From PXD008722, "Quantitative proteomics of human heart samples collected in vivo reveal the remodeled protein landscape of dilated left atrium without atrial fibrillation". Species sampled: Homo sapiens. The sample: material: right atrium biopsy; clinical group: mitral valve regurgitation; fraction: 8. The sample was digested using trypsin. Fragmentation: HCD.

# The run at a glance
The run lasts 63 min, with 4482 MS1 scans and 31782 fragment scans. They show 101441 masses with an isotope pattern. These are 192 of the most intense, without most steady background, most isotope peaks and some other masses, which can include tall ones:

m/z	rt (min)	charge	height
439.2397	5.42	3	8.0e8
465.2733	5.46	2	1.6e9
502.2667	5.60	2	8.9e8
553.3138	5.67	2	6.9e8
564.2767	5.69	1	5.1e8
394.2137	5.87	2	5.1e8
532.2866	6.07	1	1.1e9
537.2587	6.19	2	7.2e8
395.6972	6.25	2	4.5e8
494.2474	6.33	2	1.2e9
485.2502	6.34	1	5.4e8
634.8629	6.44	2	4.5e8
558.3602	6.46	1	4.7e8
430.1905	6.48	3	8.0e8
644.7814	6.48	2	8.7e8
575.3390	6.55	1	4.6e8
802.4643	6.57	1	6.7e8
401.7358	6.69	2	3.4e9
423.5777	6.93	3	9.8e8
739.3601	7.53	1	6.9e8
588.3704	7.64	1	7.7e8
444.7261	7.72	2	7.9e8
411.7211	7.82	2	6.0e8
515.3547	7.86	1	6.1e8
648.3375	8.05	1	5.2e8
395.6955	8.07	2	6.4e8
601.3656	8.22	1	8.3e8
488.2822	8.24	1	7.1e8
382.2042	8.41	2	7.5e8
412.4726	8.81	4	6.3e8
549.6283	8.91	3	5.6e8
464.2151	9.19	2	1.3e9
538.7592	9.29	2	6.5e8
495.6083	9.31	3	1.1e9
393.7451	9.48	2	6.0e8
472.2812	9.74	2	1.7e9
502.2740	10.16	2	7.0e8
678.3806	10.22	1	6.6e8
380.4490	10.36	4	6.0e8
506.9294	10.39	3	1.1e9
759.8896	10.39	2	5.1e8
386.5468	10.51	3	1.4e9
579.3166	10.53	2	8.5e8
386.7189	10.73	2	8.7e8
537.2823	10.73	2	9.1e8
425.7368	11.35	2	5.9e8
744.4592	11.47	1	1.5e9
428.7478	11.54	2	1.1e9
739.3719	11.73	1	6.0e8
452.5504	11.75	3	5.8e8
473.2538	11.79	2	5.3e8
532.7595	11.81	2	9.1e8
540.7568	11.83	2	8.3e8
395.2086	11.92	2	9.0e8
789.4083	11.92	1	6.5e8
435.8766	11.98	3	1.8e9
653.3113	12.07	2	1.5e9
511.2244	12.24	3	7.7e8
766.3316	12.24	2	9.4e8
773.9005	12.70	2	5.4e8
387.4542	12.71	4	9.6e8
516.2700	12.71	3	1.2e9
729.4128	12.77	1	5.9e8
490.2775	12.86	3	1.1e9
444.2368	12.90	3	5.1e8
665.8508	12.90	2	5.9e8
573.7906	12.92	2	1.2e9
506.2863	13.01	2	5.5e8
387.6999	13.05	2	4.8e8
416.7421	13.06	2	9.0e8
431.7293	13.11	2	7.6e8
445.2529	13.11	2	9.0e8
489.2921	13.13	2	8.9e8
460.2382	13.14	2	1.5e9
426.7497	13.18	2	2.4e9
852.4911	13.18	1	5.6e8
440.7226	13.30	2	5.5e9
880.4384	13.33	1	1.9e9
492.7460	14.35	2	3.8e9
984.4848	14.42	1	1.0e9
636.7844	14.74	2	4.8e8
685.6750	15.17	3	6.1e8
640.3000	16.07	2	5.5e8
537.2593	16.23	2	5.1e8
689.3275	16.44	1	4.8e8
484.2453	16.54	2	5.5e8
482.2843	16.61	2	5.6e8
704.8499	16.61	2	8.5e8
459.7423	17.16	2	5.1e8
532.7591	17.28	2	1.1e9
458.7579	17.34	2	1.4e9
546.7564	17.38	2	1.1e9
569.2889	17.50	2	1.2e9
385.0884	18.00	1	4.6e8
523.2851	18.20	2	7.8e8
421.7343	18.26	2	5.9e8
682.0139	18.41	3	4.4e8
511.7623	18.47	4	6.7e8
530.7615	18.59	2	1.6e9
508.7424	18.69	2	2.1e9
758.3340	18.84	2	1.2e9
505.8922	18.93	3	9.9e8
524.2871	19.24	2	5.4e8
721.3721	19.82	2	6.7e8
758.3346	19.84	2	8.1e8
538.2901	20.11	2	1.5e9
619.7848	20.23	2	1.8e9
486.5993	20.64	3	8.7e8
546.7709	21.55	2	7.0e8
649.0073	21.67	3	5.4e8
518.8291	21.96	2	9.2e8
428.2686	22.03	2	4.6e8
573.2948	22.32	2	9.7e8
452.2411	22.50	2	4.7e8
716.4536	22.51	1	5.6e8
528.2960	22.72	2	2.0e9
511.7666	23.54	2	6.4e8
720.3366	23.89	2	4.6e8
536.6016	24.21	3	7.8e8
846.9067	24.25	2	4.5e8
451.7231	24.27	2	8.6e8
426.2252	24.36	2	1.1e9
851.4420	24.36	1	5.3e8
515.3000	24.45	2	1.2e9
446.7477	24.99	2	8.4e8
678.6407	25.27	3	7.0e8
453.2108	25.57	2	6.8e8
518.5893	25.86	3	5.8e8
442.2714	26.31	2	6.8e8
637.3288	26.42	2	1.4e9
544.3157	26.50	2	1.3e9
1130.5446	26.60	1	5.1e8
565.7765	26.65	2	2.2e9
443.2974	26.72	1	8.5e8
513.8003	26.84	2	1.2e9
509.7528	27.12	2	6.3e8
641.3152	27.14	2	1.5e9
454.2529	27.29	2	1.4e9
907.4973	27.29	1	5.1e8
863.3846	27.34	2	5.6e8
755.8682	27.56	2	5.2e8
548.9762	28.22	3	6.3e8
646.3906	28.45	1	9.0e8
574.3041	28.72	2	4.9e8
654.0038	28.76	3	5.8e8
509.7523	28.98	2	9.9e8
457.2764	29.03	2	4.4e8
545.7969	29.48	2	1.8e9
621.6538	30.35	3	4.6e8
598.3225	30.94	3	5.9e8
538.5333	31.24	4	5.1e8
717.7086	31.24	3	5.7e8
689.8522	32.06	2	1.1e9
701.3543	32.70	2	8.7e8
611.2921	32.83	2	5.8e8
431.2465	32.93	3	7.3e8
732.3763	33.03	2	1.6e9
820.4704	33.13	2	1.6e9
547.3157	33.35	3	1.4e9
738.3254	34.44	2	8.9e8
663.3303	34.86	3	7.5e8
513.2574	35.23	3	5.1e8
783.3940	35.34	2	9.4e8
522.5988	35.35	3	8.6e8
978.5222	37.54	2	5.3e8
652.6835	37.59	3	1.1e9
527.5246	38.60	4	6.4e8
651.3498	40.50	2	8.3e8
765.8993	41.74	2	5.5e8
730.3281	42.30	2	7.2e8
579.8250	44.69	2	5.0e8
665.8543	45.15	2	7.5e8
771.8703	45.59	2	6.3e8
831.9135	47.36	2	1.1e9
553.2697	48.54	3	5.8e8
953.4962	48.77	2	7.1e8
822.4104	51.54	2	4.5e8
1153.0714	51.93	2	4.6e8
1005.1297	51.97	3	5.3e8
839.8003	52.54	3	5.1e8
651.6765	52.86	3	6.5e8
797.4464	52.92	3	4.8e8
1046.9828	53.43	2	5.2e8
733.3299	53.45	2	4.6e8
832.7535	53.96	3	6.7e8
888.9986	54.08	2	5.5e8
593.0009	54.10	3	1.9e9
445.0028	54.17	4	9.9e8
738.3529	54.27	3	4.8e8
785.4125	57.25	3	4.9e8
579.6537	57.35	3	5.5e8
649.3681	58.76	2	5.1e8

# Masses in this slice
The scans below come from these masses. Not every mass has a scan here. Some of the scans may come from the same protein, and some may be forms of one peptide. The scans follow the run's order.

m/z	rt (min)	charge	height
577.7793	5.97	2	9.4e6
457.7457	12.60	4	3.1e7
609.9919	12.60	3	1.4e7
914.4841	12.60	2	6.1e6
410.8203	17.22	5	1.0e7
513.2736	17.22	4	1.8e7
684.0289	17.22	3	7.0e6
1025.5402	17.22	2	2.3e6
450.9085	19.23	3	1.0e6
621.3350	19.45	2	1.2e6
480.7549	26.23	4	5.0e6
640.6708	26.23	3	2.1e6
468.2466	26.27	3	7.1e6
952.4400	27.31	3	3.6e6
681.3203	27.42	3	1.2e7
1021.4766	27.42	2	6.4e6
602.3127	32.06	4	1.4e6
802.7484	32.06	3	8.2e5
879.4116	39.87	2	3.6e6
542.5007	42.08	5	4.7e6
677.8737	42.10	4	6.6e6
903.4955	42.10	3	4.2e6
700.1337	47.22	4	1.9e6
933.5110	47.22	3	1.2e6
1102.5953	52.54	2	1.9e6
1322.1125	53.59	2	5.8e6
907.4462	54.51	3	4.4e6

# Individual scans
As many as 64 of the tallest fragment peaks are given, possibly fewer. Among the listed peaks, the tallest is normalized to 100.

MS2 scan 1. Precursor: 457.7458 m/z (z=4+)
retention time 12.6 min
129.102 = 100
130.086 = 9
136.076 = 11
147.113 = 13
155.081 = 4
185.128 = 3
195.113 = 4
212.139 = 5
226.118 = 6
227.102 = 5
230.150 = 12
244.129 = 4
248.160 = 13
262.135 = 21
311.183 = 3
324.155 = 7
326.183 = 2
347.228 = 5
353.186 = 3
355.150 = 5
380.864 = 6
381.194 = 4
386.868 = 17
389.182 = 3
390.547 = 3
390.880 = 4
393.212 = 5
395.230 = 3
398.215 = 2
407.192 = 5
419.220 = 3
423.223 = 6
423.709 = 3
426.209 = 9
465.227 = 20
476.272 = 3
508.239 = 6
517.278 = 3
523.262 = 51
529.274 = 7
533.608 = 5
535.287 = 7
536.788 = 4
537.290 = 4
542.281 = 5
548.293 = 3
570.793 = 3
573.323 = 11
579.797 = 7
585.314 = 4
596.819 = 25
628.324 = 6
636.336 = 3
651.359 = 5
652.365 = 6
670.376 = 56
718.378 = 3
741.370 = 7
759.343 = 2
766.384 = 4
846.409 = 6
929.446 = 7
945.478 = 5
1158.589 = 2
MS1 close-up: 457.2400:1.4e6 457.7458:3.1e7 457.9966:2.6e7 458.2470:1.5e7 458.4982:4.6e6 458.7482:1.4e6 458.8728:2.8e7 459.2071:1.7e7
Rank 1: TKYDKPGRPDPPEVTK (0.99)
Protein: Titin (TTN, Q8WZ42)
Marked peaks:
| m/z | ion |
|---|---|
| 129.102 | y1-H2O |
| 130.086 | y1-NH3 |
| 136.076 | immonium Y |
| 147.113 | y1 |
| 155.081 | PG internal |
| 195.113 | PP internal |
| 212.139 | b2-H2O |
| 227.102 | PE internal |
| 230.150 | b2 |
| 244.129 | DK internal |
| 248.160 | y2 |
| 311.183 | PGR internal |
| 324.155 | PPE internal |
| 347.228 | y3 |
| 386.868 | b10^3+ |
| 393.212 | b3 |
| 398.215 | y11^3+ |
| 407.192 | KYD internal |
| 419.220 | b11^3+ |
| 423.223 | PPEV internal |
| 426.209 | GRPD internal |
| 476.272 | y4 |
| 508.239 | b4 |
| 523.262 | PGRPD internal |
| 533.608 | y14^3+ |
| 535.287 | KYDK internal |
| 548.293 | y10^2+ |
| 570.793 | b10-H2O^2+ |
| 573.323 | y5 |
| 579.797 | b10^2+ |
| 596.819 | y11^2+ |
| 628.324 | b11^2+ |
| 636.336 | b5 |
| 652.365 | y6-H2O |
| 670.376 | y6 |
| 718.378 | y13^2+ |
| 741.370 | b13^2+ |
| 1158.589 | b10 |

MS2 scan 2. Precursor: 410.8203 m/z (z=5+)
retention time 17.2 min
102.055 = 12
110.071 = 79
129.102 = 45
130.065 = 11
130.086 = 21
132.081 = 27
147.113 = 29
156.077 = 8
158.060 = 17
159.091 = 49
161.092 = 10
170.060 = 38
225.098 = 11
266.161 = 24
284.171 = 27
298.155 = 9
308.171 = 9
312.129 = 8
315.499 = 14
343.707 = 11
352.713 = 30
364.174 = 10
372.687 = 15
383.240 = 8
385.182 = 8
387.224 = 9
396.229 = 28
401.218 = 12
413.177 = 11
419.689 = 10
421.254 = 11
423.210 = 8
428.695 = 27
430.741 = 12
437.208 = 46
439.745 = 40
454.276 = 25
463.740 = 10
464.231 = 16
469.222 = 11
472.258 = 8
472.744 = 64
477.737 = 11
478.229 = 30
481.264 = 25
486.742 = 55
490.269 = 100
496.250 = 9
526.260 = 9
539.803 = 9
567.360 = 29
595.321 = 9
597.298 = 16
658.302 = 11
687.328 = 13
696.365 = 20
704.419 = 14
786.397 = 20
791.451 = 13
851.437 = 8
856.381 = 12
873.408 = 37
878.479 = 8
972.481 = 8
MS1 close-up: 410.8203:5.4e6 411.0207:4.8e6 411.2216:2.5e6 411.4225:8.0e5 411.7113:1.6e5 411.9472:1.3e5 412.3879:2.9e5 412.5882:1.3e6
Rank 1: WKKGEDEVVTSSHLAVHK (0.99)
Protein: Titin (TTN, Q8WZ42)
Marked peaks:
| m/z | ion |
|---|---|
| 102.055 | immonium E |
| 110.071 | immonium H |
| 129.102 | y1-H2O |
| 130.086 | y1-NH3 |
| 147.113 | y1 |
| 159.091 | immonium W |
| 225.098 | SH internal |
| 266.161 | y2-H2O |
| 284.171 | y2 |
| 298.155 | b2-NH3 |
| 308.171 | AVH internal |
| 312.129 | SSH internal |
| 352.713 | y6^2+ |
| 364.174 | b6-NH3^2+ |
| 372.687 | b6^2+ |
| 383.240 | y3 |
| 387.224 | y7-H2O^2+ |
| 396.229 | y7^2+ |
| 413.177 | TSSH internal |
| 421.254 | HLAV internal |
| 428.695 | b7-NH3^2+ |
| 430.741 | y8-H2O^2+ |
| 437.208 | b7^2+ |
| 439.745 | y8^2+ |
| 454.276 | y4 |
| 477.737 | b8-H2O^2+ |
| 478.229 | b8-NH3^2+ |
| 481.264 | y9-H2O^2+ |
| 486.742 | b8^2+ |
| 490.269 | y9^2+ |
| 539.803 | y10^2+ |
| 567.360 | y5 |
| 704.419 | y6 |
| 791.451 | y7 |
| 856.381 | b7-NH3 |
| 873.408 | b7 |
| 878.479 | y8 |
| 972.481 | b8 |

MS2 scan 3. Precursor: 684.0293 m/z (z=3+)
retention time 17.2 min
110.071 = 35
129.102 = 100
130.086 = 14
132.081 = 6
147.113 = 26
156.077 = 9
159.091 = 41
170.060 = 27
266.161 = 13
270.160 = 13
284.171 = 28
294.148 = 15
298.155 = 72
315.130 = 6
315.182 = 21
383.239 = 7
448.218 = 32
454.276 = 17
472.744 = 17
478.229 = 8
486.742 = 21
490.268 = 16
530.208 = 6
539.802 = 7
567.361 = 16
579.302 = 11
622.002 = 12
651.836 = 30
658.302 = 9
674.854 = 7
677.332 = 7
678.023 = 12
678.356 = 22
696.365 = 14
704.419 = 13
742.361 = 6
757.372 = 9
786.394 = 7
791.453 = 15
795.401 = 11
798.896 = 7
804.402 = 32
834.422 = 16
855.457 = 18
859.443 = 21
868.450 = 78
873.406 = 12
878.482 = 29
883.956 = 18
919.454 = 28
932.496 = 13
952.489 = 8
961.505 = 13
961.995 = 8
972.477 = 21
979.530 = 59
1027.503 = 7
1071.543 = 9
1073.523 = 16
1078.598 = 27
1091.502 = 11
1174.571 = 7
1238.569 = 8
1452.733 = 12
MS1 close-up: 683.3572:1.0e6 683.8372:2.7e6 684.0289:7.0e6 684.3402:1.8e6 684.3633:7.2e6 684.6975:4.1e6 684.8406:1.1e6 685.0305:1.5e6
The same neutral mass as scan 2, in a different charge state and at about the same time. Shared peaks include scan 2's y3, y4, y5, y6, y7, y8, y9^2+ and y10^2+.
Rank 1: WKKGEDEVVTSSHLAVHK (0.99)
Protein: Titin (TTN, Q8WZ42)
Marked peaks:
| m/z | ion |
|---|---|
| 110.071 | immonium H |
| 129.102 | y1-H2O |
| 130.086 | y1-NH3 |
| 147.113 | y1 |
| 159.091 | immonium W |
| 266.161 | y2-H2O |
| 284.171 | y2 |
| 298.155 | b2-NH3 |
| 315.182 | b2 |
| 383.239 | y3 |
| 454.276 | y4 |
| 478.229 | b8-NH3^2+ |
| 486.742 | b8^2+ |
| 490.268 | y9^2+ |
| 539.802 | y10^2+ |
| 567.361 | y5 |
| 579.302 | y16^3+ |
| 622.002 | y17^3+ |
| 678.023 | parent-H2O^3+ |
| 678.356 | parent-NH3^3+ |
| 704.419 | y6 |
| 742.361 | b13^2+ |
| 791.453 | y7 |
| 795.401 | y15-H2O^2+ |
| 798.896 | b14^2+ |
| 804.402 | y15^2+ |
| 834.422 | b15^2+ |
| 859.443 | y16-H2O^2+ |
| 868.450 | y16^2+ |
| 873.406 | b7 |
| 878.482 | y8 |
| 883.956 | b16^2+ |
| 932.496 | y17^2+ |
| 952.489 | b17^2+ |
| 972.477 | b8 |
| 979.530 | y9 |
| 1071.543 | b9 |
| 1078.598 | y10 |
Likely co-fragmented peptide: KFGDPVVQSDM[Oxidation]K/2 at m/z 683.84, with y2 294.148, b4 448.218, y8 919.454, b10 1073.523, y10 1091.502, y11 1238.569

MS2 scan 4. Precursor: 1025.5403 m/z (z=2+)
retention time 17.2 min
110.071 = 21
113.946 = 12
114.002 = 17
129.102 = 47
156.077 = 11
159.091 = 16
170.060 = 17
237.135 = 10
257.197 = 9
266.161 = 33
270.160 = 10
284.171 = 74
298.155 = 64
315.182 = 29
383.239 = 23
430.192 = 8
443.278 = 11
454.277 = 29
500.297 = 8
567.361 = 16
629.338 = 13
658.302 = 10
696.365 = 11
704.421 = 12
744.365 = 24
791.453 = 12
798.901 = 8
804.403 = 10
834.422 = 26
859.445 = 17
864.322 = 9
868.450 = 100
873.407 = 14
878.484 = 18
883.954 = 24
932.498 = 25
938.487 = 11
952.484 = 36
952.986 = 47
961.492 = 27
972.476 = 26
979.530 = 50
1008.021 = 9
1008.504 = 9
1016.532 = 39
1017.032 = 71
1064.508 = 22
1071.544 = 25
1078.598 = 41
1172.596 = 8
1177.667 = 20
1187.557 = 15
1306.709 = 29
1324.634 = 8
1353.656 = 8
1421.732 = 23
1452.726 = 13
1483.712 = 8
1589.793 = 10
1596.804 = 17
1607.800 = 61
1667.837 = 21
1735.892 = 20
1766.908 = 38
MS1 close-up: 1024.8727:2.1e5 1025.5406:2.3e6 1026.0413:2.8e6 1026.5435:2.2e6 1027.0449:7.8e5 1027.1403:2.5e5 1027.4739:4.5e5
The same neutral mass as scan 3, in a different charge state and at about the same time. Recurring here: scan 3's y6, y7, y8, y9, y10, y15^2+, y16^2+ and y17^2+.
Rank 1: WKKGEDEVVTSSHLAVHK (0.99)
Protein: Titin (TTN, Q8WZ42)
Marked peaks:
| m/z | ion |
|---|---|
| 110.071 | immonium H |
| 129.102 | y1-H2O |
| 159.091 | immonium W |
| 237.135 | VH internal |
| 257.197 | KK internal |
| 266.161 | y2-H2O |
| 284.171 | y2 |
| 298.155 | b2-NH3 |
| 315.182 | b2 |
| 383.239 | y3 |
| 430.192 | KGED internal |
| 443.278 | b3 |
| 454.277 | y4 |
| 500.297 | b4 |
| 567.361 | y5 |
| 629.338 | b5 |
| 704.421 | y6 |
| 744.365 | b6 |
| 791.453 | y7 |
| 798.901 | b14^2+ |
| 804.403 | y15^2+ |
| 834.422 | b15^2+ |
| 859.445 | y16-H2O^2+ |
| 868.450 | y16^2+ |
| 873.407 | b7 |
| 878.484 | y8 |
| 883.954 | b16^2+ |
| 932.498 | y17^2+ |
| 952.484 | b17^2+ |
| 952.986 | b17^2+ isotope |
| 972.476 | b8 |
| 979.530 | y9 |
| 1016.532 | parent-H2O^2+ |
| 1017.032 | parent-NH3^2+ |
| 1071.544 | b9 |
| 1078.598 | y10 |
| 1172.596 | b10 |
| 1177.667 | y11 |
| 1306.709 | y12 |
| 1421.732 | y13 |
| 1483.712 | b13 |
| 1589.793 | y15-H2O |
| 1596.804 | b14 |
| 1607.800 | y15 |
| 1667.837 | b15 |
| 1735.892 | y16 |
| 1766.908 | b16 |

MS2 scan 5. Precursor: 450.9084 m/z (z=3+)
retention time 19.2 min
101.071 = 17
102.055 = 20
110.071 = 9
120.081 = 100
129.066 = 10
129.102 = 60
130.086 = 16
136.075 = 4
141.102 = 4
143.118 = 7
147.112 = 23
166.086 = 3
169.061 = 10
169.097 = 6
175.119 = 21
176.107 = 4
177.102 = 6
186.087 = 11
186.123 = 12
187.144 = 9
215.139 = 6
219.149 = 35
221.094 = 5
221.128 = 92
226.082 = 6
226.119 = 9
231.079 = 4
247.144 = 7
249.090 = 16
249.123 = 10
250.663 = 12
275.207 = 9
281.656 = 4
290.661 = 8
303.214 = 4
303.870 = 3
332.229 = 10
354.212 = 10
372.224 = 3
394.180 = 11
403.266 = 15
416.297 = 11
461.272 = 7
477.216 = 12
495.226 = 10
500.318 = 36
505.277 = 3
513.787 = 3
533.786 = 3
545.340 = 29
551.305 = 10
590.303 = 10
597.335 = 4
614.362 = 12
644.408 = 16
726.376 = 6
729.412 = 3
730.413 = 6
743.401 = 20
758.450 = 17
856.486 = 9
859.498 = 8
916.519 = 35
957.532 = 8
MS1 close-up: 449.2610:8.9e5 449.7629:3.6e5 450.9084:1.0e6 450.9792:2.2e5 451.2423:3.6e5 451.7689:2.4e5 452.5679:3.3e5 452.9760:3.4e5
Rank 1: FVM[Oxidation]TIENPAGKK (0.99)
Protein: Titin (TTN, Q8WZ42)
Marked peaks:
| m/z | ion |
|---|---|
| 102.055 | immonium E |
| 120.081 | immonium F |
| 129.102 | y1-H2O |
| 130.086 | y1-NH3 |
| 147.112 | y1 |
| 219.149 | a2 |
| 226.119 | PAG internal |
| 247.144 | b2 |
| 250.663 | y5^2+ |
| 275.207 | y2 |
| 332.229 | y3 |
| 354.212 | PAGK internal |
| 394.180 | b3 |
| 403.266 | y4 |
| 477.216 | b4-H2O |
| 495.226 | b4 |
| 500.318 | y5 |
| 590.303 | b5-H2O |
| 597.335 | y6-NH3 |
| 614.362 | y6 |
| 726.376 | y7-NH3 |
| 743.401 | y7 |
| 856.486 | y8 |
| 957.532 | y9 |

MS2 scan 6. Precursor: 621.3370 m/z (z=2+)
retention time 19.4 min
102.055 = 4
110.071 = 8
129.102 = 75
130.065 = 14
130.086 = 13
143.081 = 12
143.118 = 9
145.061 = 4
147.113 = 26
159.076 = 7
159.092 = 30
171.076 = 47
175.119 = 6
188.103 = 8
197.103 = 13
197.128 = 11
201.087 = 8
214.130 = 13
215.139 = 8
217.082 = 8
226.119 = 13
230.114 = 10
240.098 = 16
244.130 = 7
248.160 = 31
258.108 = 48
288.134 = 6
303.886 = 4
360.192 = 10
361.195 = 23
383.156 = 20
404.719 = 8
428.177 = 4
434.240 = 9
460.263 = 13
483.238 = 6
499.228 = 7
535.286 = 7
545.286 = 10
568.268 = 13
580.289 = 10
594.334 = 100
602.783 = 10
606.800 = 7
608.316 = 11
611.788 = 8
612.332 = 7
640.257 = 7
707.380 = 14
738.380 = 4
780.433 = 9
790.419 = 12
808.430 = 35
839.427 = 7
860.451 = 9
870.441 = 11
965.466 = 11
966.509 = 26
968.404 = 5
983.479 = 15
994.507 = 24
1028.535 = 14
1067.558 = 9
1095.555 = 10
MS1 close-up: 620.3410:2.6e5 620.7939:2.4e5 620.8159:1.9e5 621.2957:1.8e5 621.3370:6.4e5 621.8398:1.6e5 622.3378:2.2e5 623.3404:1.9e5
Rank 1: GRPAPEVTWTK (0.99)
Protein: Titin (TTN, Q8WZ42)
Marked peaks:
| m/z | ion |
|---|---|
| 102.055 | immonium E |
| 129.102 | y1-H2O |
| 130.086 | y1-NH3 |
| 147.113 | y1 |
| 159.092 | immonium W |
| 197.103 | b2-NH3 |
| 214.130 | b2 |
| 248.160 | y2 |
| 404.719 | b8^2+ |
| 434.240 | y3 |
| 535.286 | y4 |
| 608.316 | b6 |
| 612.332 | parent-H2O^2+ |
| 707.380 | b7 |
| 780.433 | a8 |
| 790.419 | b8-H2O |
| 808.430 | b8 |
| 860.451 | y7 |
| 966.509 | a9 |
| 994.507 | b9 |
| 1028.535 | y9 |
| 1067.558 | a10 |
| 1095.555 | b10 |

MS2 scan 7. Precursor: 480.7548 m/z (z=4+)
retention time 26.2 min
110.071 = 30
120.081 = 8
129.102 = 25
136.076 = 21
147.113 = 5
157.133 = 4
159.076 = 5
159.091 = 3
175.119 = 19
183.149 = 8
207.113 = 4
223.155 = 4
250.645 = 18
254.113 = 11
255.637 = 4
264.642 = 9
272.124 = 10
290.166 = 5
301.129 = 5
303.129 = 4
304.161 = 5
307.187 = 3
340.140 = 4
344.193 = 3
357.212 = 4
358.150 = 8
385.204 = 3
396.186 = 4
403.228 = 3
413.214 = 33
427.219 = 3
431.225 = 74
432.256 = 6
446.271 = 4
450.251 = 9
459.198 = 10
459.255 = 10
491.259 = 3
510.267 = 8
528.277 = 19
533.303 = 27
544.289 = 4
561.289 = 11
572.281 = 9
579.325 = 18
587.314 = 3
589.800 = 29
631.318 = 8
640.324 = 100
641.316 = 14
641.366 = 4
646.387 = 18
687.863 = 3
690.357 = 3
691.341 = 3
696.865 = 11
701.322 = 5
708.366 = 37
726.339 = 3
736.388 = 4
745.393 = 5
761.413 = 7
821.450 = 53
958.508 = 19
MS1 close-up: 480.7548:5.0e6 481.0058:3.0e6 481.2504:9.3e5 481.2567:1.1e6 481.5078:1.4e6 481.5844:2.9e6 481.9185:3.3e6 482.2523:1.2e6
Rank 1: KTGGSPITGYHLEFKER (0.99)
Protein: Titin (TTN, Q8WZ42)
Marked peaks:
| m/z | ion |
|---|---|
| 110.071 | immonium H |
| 120.081 | immonium F |
| 136.076 | immonium Y |
| 159.076 | TG internal |
| 175.119 | y1 |
| 207.113 | b5-H2O^2+ |
| 255.637 | b6-H2O^2+ |
| 264.642 | b6^2+ |
| 290.166 | y4^2+ |
| 301.129 | YH internal |
| 303.129 | TGGS internal |
| 304.161 | y2 |
| 344.193 | b4 |
| 358.150 | GYH internal |
| 403.228 | a5 |
| 413.214 | b5-H2O |
| 427.219 | y10^3+ |
| 431.225 | b5 |
| 432.256 | y3 |
| 459.198 | TGYH internal |
| 510.267 | b6-H2O |
| 528.277 | b6 |
| 561.289 | y8^2+ |
| 579.325 | y4 |
| 589.800 | y9^2+ |
| 631.318 | y10-H2O^2+ |
| 640.324 | y10^2+ |
| 641.366 | b7 |
| 687.863 | y11-H2O^2+ |
| 690.357 | y5-H2O |
| 691.341 | y5-NH3 |
| 696.865 | y11^2+ |
| 708.366 | y5 |
| 736.388 | y12-H2O^2+ |
| 745.393 | y12^2+ |
| 821.450 | y6 |
| 958.508 | y7 |

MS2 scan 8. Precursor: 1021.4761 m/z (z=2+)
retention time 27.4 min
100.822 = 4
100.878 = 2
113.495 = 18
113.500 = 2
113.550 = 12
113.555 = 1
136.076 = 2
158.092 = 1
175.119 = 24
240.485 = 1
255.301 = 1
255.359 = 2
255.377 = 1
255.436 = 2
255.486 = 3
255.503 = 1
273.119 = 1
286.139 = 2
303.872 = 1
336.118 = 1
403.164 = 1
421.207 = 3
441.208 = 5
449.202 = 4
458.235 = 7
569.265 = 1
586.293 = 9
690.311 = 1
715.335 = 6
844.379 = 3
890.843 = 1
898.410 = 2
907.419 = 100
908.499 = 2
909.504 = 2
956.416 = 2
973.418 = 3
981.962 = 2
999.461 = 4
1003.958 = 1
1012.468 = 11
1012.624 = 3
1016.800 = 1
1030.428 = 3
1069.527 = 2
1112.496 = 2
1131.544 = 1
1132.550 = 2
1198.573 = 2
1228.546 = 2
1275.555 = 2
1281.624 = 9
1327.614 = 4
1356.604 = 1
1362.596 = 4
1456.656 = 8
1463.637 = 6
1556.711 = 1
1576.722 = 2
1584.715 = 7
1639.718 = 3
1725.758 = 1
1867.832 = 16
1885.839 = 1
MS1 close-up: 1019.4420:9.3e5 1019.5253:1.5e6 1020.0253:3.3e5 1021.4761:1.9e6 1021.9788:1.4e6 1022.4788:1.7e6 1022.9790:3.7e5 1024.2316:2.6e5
Rank 1: IDGYITSYREEEQPADR (0.99)
Protein: Titin (TTN, Q8WZ42)
Marked peaks:
| m/z | ion |
|---|---|
| 136.076 | immonium Y |
| 158.092 | y1-NH3 |
| 175.119 | y1 |
| 273.119 | y2-NH3 |
| 286.139 | b3 |
| 336.118 | DGY internal |
| 421.207 | a4 |
| 441.208 | y4-NH3 |
| 449.202 | b4 |
| 458.235 | y4 |
| 569.265 | y5-NH3 |
| 586.293 | y5 |
| 690.311 | y11^2+ |
| 715.335 | y6 |
| 844.379 | y7 |
| 898.410 | y15-H2O^2+ |
| 907.419 | y15^2+ |
| 956.416 | y16-NH3^2+ |
| 973.418 | y8 |
| 1012.468 | parent-H2O^2+ |
| 1069.527 | b9 |
| 1112.496 | y9-NH3 |
| 1198.573 | b10 |
| 1275.555 | y10-NH3 |
| 1327.614 | b11 |
| 1362.596 | y11-NH3 |
| 1456.656 | b12 |
| 1463.637 | y12-NH3 |
| 1556.711 | a13 |
| 1576.722 | y13-NH3 |
| 1584.715 | b13 |
| 1867.832 | b16 |

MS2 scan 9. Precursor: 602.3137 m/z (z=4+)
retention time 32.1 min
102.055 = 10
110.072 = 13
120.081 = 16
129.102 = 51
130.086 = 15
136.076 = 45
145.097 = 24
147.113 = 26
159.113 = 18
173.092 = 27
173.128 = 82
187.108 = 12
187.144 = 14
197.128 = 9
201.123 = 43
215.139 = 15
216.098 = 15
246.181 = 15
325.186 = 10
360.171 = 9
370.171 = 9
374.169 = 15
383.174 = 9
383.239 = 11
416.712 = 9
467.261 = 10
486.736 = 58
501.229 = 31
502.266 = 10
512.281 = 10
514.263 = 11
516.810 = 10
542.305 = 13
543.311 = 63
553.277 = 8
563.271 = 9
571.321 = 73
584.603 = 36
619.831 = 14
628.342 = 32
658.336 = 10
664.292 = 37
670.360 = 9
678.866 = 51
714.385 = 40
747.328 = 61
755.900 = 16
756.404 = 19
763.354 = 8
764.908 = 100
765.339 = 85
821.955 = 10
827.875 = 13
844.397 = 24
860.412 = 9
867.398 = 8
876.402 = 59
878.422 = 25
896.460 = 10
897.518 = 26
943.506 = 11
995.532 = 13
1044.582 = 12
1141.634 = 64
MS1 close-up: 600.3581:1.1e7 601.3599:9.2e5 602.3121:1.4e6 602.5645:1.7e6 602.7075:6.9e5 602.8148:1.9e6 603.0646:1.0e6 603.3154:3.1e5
Rank 1: KDAGEYTITATNPFGTKVEHVK (0.99)
Protein: Titin (TTN, Q8WZ42)
Marked peaks:
| m/z | ion |
|---|---|
| 102.055 | immonium E |
| 110.072 | immonium H |
| 120.081 | immonium F |
| 129.102 | y1-H2O |
| 130.086 | y1-NH3 |
| 136.076 | immonium Y |
| 145.097 | TA-CO internal |
| 147.113 | y1 |
| 173.092 | TA internal |
| 187.144 | TI-CO internal |
| 197.128 | TI-H2O internal |
| 215.139 | TI internal |
| 216.098 | TN internal |
| 246.181 | y2 |
| 374.169 | b7-H2O^2+ |
| 383.174 | b7^2+ |
| 383.239 | y3 |
| 501.229 | b5 |
| 512.281 | y4 |
| 571.321 | y10^2+ |
| 619.831 | y11-NH3^2+ |
| 628.342 | y11^2+ |
| 664.292 | b6 |
| 678.866 | y12^2+ |
| 714.385 | y13^2+ |
| 747.328 | b7-H2O |
| 755.900 | y14-H2O^2+ |
| 756.404 | y14-H2O^2+ isotope |
| 764.908 | y14^2+ |
| 765.339 | b7 |
| 860.412 | b8-H2O |
| 878.422 | b8 |
| 897.518 | y8 |
| 1044.582 | y9 |
| 1141.634 | y10 |

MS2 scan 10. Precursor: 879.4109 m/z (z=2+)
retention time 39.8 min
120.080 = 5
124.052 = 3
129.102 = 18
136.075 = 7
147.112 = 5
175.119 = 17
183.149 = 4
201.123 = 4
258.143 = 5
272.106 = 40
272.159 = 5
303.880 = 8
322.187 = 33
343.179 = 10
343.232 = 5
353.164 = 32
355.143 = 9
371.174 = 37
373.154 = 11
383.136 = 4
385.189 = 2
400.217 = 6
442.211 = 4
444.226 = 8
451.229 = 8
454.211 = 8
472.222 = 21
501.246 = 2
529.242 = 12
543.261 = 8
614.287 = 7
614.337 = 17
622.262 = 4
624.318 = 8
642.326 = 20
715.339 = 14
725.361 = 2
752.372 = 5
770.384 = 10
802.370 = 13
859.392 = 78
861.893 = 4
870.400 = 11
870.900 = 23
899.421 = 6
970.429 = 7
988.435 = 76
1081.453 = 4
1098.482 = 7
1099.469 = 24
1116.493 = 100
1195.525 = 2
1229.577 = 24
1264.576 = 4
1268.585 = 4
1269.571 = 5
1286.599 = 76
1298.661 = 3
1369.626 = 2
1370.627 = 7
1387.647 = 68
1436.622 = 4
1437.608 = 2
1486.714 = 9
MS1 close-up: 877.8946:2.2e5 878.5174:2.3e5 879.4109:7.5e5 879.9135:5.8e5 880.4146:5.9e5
Rank 1: C[Pyro-carbamidomethyl]KVTGLQEGSTYEFR (0.75)
Protein: Titin (TTN, Q8WZ42), if the peptide is right
Marked peaks:
| m/z | ion |
|---|---|
| 120.080 | immonium F |
| 136.075 | immonium Y |
| 175.119 | y1 |
| 201.123 | VT internal |
| 258.143 | VTG internal |
| 272.106 | b2 |
| 272.159 | TGL internal |
| 322.187 | y2 |
| 343.179 | a3 |
| 353.164 | b3-H2O |
| 371.174 | b3 |
| 400.217 | TGLQ internal |
| 444.226 | a4 |
| 451.229 | y3 |
| 454.211 | b4-H2O |
| 472.222 | b4 |
| 501.246 | a5 |
| 529.242 | b5 |
| 614.287 | y4 |
| 624.318 | b6-H2O |
| 642.326 | b6 |
| 715.339 | y5 |
| 752.372 | b7-H2O |
| 770.384 | b7 |
| 802.370 | y6 |
| 859.392 | y7 |
| 870.400 | parent-H2O^2+ |
| 870.900 | parent-NH3^2+ |
| 899.421 | b8 |
| 970.429 | y8-H2O |
| 988.435 | y8 |
| 1098.482 | y9-H2O |
| 1099.469 | y9-NH3 |
| 1116.493 | y9 |
| 1229.577 | y10 |
| 1268.585 | y11-H2O |
| 1269.571 | y11-NH3 |
| 1286.599 | y11 |
| 1369.626 | y12-H2O |
| 1370.627 | y12-NH3 |
| 1387.647 | y12 |
| 1436.622 | b13 |
| 1486.714 | y13 |

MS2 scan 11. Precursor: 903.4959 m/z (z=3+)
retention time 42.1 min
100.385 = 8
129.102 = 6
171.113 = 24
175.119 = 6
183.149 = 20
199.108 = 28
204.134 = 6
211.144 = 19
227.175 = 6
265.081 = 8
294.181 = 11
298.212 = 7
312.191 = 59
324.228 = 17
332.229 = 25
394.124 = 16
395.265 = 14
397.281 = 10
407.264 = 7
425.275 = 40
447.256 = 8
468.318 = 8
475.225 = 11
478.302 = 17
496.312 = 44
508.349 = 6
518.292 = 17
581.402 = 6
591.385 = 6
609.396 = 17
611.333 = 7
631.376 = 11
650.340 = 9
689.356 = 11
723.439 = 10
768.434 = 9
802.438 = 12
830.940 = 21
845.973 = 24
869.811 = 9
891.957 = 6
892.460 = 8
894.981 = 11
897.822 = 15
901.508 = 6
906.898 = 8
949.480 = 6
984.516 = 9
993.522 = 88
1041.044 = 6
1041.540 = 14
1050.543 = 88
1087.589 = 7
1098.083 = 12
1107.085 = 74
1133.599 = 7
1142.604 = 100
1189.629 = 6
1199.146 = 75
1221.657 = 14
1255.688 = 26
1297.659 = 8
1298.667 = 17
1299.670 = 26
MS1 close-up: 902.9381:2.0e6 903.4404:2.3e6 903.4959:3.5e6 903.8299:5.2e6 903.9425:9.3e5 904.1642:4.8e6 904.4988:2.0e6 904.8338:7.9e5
Rank 1: TPILAINPIDRPGEPENLHIADKGK (0.99)
Protein: Titin (TTN, Q8WZ42)
Marked peaks:
| m/z | ion |
|---|---|
| 129.102 | y1-H2O |
| 171.113 | a2 |
| 183.149 | PI-CO internal |
| 199.108 | b2 |
| 204.134 | y2 |
| 211.144 | PI internal |
| 227.175 | IL internal |
| 294.181 | b3-H2O |
| 298.212 | ILA internal |
| 312.191 | b3 |
| 324.228 | PIL internal |
| 332.229 | y3 |
| 395.265 | PILA internal |
| 397.281 | a4 |
| 407.264 | b4-H2O |
| 425.275 | b4 |
| 447.256 | y4 |
| 468.318 | a5 |
| 478.302 | b5-H2O |
| 496.312 | b5 |
| 508.349 | PILAI internal |
| 518.292 | y5 |
| 581.402 | a6 |
| 591.385 | b6-H2O |
| 609.396 | b6 |
| 611.333 | y11^2+ |
| 631.376 | y6 |
| 723.439 | b7 |
| 768.434 | y7 |
| 830.940 | y15^2+ |
| 869.811 | y24^3+ |
| 897.822 | parent-NH3^3+ |
| 984.516 | y18-H2O^2+ |
| 993.522 | y18^2+ |
| 1041.540 | y19-H2O^2+ |
| 1050.543 | y19^2+ |
| 1087.589 | b20-NH3^2+ |
| 1098.083 | y20-H2O^2+ |
| 1107.085 | y20^2+ |
| 1133.599 | y21-H2O^2+ |
| 1142.604 | y21^2+ |
| 1199.146 | y22^2+ |
| 1221.657 | y11 |
| 1255.688 | y23^2+ |

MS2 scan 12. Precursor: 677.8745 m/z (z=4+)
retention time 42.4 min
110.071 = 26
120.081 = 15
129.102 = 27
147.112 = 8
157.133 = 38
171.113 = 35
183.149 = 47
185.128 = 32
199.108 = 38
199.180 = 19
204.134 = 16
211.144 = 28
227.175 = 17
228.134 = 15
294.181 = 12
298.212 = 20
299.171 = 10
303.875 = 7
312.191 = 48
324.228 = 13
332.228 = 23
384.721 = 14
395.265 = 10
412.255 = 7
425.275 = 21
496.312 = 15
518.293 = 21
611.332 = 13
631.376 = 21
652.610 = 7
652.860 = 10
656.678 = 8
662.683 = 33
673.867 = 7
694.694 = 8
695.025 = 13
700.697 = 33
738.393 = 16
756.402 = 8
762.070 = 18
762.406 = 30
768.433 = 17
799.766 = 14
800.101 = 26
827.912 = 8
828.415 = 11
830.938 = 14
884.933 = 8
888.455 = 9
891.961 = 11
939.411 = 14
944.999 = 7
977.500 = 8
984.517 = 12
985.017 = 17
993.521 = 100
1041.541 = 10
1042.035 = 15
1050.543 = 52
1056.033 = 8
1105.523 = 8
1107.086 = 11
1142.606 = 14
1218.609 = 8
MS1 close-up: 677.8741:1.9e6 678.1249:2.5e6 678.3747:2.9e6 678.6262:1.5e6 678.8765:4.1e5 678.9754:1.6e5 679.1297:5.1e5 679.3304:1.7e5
The same neutral mass as scan 11, at another charge and at about the same time. Shared peaks include that scan's y6, y7, y11^2+, y15^2+, y18^2+, y19^2+, y20^2+ and y21^2+.
Rank 1: TPILAINPIDRPGEPENLHIADKGK (0.99)
Protein: Titin (TTN, Q8WZ42)
Marked peaks:
| m/z | ion |
|---|---|
| 110.071 | immonium H |
| 129.102 | y1-H2O |
| 147.112 | y1 |
| 157.133 | LA-CO internal |
| 171.113 | a2 |
| 183.149 | PI-CO internal |
| 185.128 | LA internal |
| 199.108 | b2 |
| 199.180 | IL-CO internal |
| 204.134 | y2 |
| 211.144 | PI internal |
| 227.175 | IL internal |
| 228.134 | IN internal |
| 294.181 | b3-H2O |
| 298.212 | ILA internal |
| 299.171 | AIN internal |
| 312.191 | b3 |
| 324.228 | PIL internal |
| 332.228 | y3 |
| 384.721 | y7^2+ |
| 395.265 | PILA internal |
| 412.255 | LAIN internal |
| 425.275 | b4 |
| 496.312 | b5 |
| 518.293 | y5 |
| 611.332 | y11^2+ |
| 631.376 | y6 |
| 652.610 | y24^4+ |
| 652.860 | y24^4+ isotope |
| 662.683 | y18^3+ |
| 700.697 | y19^3+ |
| 738.393 | y20^3+ |
| 762.070 | y21^3+ |
| 762.406 | y21^3+ isotope |
| 768.433 | y7 |
| 799.766 | y22^3+ |
| 800.101 | y22^3+ isotope |
| 830.938 | y15^2+ |
| 888.455 | y16^2+ |
| 944.999 | y17^2+ |
| 984.517 | y18-H2O^2+ |
| 985.017 | y18-NH3^2+ |
| 993.521 | y18^2+ |
| 1041.541 | y19-H2O^2+ |
| 1042.035 | y19-NH3^2+ |
| 1050.543 | y19^2+ |
| 1107.086 | y20^2+ |
| 1142.606 | y21^2+ |

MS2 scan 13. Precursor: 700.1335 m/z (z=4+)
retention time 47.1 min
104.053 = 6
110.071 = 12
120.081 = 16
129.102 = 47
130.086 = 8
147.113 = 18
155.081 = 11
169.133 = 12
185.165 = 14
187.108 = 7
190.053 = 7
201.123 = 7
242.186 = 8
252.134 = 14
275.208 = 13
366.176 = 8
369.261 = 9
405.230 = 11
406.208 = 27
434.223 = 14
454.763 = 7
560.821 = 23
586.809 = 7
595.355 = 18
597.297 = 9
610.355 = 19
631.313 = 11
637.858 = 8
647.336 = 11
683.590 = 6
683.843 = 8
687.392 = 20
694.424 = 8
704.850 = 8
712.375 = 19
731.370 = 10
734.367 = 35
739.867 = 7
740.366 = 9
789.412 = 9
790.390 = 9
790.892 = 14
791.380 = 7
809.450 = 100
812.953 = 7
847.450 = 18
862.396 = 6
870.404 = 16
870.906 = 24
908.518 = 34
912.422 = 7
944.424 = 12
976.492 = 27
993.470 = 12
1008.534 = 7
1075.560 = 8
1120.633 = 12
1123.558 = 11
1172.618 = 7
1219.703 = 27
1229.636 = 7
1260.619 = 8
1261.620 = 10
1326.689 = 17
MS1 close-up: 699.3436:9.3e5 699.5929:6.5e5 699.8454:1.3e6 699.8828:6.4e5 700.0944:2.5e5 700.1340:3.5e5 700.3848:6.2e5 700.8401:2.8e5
Rank 1: VEHVKVTVLDVPGPPGPVEISNVSAEK selected as M+1 (0.99)
Protein: Titin (TTN, Q8WZ42)
Marked peaks:
| m/z | ion |
|---|---|
| 110.071 | immonium H |
| 129.102 | y1-H2O |
| 130.086 | y1-NH3 |
| 147.113 | y1 |
| 201.123 | a2 |
| 252.134 | PGP internal |
| 366.176 | b3 |
| 406.208 | PGPPG internal |
| 434.223 | y4 |
| 560.821 | b10^2+ |
| 586.809 | y11^2+ |
| 610.355 | b11^2+ |
| 647.336 | y6 |
| 687.392 | b13^2+ |
| 712.375 | y14^2+ |
| 734.367 | y7 |
| 789.412 | y16^2+ |
| 812.953 | b16^2+ |
| 847.450 | y8 |
| 976.492 | y9 |
| 1075.560 | y10 |
| 1120.633 | b10 |
| 1172.618 | y11 |
| 1219.703 | b11 |
| 1229.636 | y12 |
| 1326.689 | y13 |

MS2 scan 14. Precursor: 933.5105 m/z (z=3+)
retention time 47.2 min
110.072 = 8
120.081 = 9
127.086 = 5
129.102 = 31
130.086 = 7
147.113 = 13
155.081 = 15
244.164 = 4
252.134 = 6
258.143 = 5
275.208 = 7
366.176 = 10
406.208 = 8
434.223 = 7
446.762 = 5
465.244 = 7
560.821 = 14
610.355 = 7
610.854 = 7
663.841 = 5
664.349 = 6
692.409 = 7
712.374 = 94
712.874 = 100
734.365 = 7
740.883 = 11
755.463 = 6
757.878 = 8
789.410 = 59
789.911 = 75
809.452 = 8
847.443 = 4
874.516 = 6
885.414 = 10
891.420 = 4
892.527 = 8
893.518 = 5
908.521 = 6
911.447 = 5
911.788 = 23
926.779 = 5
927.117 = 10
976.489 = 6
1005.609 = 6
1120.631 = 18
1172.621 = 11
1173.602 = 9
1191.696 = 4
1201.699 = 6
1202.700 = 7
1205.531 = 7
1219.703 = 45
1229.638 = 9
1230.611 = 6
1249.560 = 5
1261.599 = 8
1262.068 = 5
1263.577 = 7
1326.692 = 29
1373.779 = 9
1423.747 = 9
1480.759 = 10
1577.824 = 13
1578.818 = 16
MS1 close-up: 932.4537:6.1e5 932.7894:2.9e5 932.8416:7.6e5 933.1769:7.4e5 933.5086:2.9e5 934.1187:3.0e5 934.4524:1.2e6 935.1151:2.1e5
Rank 1: VEHVKVTVLDVPGPPGPVEISNVSAEK selected as M+2 (0.99)
Protein: Titin (TTN, Q8WZ42)
Marked peaks:
| m/z | ion |
|---|---|
| 110.072 | immonium H |
| 127.086 | PG-CO internal |
| 129.102 | y1-H2O |
| 130.086 | y1-NH3 |
| 147.113 | y1 |
| 155.081 | PG internal |
| 252.134 | PGP internal |
| 258.143 | y2-H2O |
| 366.176 | b3 |
| 406.208 | PGPPG internal |
| 434.223 | y4 |
| 446.762 | b8^2+ |
| 465.244 | b4 |
| 560.821 | b10^2+ |
| 610.355 | b11^2+ |
| 610.854 | b11^2+ isotope |
| 663.841 | y13^2+ |
| 692.409 | b6 |
| 712.374 | y14^2+ |
| 712.874 | y14^2+ isotope |
| 734.365 | y7 |
| 740.883 | y15^2+ |
| 789.410 | y16^2+ |
| 789.911 | y16^2+ isotope |
| 847.443 | y8 |
| 874.516 | b8-H2O |
| 892.527 | b8 |
| 976.489 | y9 |
| 1005.609 | b9 |
| 1120.631 | b10 |
| 1172.621 | y11 |
| 1201.699 | b11-H2O |
| 1202.700 | b11-H2O isotope |
| 1219.703 | b11 |
| 1229.638 | y12 |
| 1326.692 | y13 |
| 1373.779 | b13 |
| 1423.747 | y14 |
| 1480.759 | y15 |
| 1577.824 | y16 |
| 1578.818 | y16 isotope |

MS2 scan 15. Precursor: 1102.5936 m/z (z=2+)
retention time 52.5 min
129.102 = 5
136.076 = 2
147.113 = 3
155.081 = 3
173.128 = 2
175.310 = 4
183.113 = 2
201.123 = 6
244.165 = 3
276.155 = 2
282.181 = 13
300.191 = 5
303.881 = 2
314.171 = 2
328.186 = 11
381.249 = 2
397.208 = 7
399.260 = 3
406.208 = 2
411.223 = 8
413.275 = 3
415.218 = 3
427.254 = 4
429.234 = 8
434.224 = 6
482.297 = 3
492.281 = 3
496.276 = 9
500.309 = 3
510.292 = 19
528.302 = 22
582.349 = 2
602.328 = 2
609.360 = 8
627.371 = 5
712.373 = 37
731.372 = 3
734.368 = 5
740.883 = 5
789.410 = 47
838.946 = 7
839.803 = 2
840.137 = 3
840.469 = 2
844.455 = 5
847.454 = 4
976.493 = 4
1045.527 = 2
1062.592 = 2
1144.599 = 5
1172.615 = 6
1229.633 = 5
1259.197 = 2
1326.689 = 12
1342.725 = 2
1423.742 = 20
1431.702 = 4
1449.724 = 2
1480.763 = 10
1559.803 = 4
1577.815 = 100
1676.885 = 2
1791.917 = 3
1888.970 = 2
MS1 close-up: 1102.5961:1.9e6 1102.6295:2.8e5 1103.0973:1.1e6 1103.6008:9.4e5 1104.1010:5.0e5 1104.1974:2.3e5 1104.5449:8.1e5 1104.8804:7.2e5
Rank 1: VTVLDVPGPPGPVEISNVSAEK (0.99)
Protein: Titin (TTN, Q8WZ42)
Marked peaks:
| m/z | ion |
|---|---|
| 129.102 | y1-H2O |
| 147.113 | y1 |
| 155.081 | PG internal |
| 173.128 | a2 |
| 183.113 | b2-H2O |
| 201.123 | b2 |
| 276.155 | y2 |
| 282.181 | b3-H2O |
| 300.191 | b3 |
| 328.186 | VLD internal |
| 406.208 | PGPPG internal |
| 413.275 | b4 |
| 427.254 | VLDV internal |
| 429.234 | TVLD internal |
| 434.224 | y4 |
| 500.309 | a5 |
| 510.292 | b5-H2O |
| 528.302 | b5 |
| 609.360 | b6-H2O |
| 627.371 | b6 |
| 712.373 | y14^2+ |
| 734.368 | y7 |
| 740.883 | y15^2+ |
| 789.410 | y16^2+ |
| 838.946 | y17^2+ |
| 847.454 | y8 |
| 976.493 | y9 |
| 1172.615 | y11 |
| 1229.633 | y12 |
| 1326.689 | y13 |
| 1423.742 | y14 |
| 1480.763 | y15 |
| 1559.803 | y16-H2O |
| 1577.815 | y16 |
| 1676.885 | y17 |
| 1791.917 | y18 |

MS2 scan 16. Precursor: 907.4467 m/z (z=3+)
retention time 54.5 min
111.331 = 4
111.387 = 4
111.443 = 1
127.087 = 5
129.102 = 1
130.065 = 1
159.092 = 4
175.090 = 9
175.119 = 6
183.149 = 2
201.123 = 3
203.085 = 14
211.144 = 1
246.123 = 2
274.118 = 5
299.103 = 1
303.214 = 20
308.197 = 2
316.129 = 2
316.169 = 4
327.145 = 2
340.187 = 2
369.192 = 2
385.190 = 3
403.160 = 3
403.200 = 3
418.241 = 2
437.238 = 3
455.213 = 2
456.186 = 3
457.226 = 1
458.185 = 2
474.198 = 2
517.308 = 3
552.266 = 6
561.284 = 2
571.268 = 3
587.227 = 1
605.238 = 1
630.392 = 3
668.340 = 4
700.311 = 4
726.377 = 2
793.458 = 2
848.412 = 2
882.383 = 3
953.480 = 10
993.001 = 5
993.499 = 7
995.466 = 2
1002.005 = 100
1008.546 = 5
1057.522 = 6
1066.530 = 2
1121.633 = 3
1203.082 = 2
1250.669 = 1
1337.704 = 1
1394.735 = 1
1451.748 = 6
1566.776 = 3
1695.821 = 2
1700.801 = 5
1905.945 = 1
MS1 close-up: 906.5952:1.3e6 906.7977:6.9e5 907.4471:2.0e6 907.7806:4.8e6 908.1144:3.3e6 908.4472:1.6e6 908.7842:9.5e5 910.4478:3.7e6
Rank 1: AMLSWEPPLEDGGSEITNYIVDKR (0.99)
Protein: Titin (TTN, Q8WZ42)
Marked peaks:
| m/z | ion |
|---|---|
| 159.092 | immonium W |
| 175.090 | a2 |
| 175.119 | y1 |
| 183.149 | PL-CO internal |
| 201.123 | LS internal |
| 203.085 | b2 |
| 211.144 | PL internal |
| 246.123 | SW-CO internal |
| 274.118 | SW internal |
| 303.214 | y2 |
| 308.197 | PPL internal |
| 316.129 | WE internal |
| 316.169 | b3 |
| 340.187 | PLE internal |
| 385.190 | b4-H2O |
| 403.160 | SWE internal |
| 403.200 | b4 |
| 418.241 | y3 |
| 437.238 | EPPL internal |
| 455.213 | PLED internal |
| 517.308 | y4 |
| 552.266 | PPLED internal |
| 571.268 | b5-H2O |
| 630.392 | y5 |
| 700.311 | b6-H2O |
| 726.377 | y13^2+ |
| 793.458 | y6 |
| 848.412 | y15^2+ |
| 953.480 | y17^2+ |
| 993.001 | y18-H2O^2+ |
| 993.499 | y18-NH3^2+ |
| 1002.005 | y18^2+ |
| 1008.546 | y8 |
| 1057.522 | y19-H2O^2+ |
| 1066.530 | y19^2+ |
| 1121.633 | y9 |
| 1203.082 | y21^2+ |
| 1250.669 | y10 |
| 1337.704 | y11 |
| 1394.735 | y12 |
| 1451.748 | y13 |
| 1566.776 | y14 |
| 1695.821 | y15 |
| 1905.945 | y17 |

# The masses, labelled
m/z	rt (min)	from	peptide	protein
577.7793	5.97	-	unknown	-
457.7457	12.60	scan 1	TKYDKPGRPDPPEVTK	TTN
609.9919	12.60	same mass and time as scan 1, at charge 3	TKYDKPGRPDPPEVTK	TTN
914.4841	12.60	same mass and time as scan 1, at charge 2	TKYDKPGRPDPPEVTK	TTN
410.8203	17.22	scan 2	WKKGEDEVVTSSHLAVHK	TTN
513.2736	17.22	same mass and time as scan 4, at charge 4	WKKGEDEVVTSSHLAVHK	TTN
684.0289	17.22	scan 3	WKKGEDEVVTSSHLAVHK	TTN
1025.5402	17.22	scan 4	WKKGEDEVVTSSHLAVHK	TTN
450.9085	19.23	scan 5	FVM[Oxidation]TIENPAGKK	TTN
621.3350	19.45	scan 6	GRPAPEVTWTK	TTN
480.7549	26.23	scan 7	KTGGSPITGYHLEFKER	TTN
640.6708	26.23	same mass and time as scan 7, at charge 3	KTGGSPITGYHLEFKER	TTN
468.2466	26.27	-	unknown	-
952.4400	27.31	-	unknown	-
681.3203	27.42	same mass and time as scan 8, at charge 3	IDGYITSYREEEQPADR	TTN
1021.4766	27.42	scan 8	IDGYITSYREEEQPADR	TTN
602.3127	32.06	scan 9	KDAGEYTITATNPFGTKVEHVK	TTN
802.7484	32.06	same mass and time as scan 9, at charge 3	KDAGEYTITATNPFGTKVEHVK	TTN
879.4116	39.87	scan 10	C[Pyro-carbamidomethyl]KVTGLQEGSTYEFR (uncertain)	TTN, if the peptide is right
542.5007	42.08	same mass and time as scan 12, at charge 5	TPILAINPIDRPGEPENLHIADKGK	TTN
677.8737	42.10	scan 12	TPILAINPIDRPGEPENLHIADKGK	TTN
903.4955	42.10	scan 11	TPILAINPIDRPGEPENLHIADKGK	TTN
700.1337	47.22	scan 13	VEHVKVTVLDVPGPPGPVEISNVSAEK selected as M+1	TTN
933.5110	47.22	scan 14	VEHVKVTVLDVPGPPGPVEISNVSAEK selected as M+2	TTN
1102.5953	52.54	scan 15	VTVLDVPGPPGPVEISNVSAEK	TTN
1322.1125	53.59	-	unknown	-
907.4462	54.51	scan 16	AMLSWEPPLEDGGSEITNYIVDKR	TTN

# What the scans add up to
- Scans 1, 2, 3, 4, 5, 6, 7, 8, 9, 11, 12, 13, 14, 15 and 16: 11 peptides of Titin (TTN, Q8WZ42). These scans cover residues 19017-19041, 19318-19333, 19757-19773, 19859-19876, 20332-20355, 21128-21144, 21372-21415, 21729-21739 and 21772-21783 of its 34350 residues. Scan 10 may belong here too.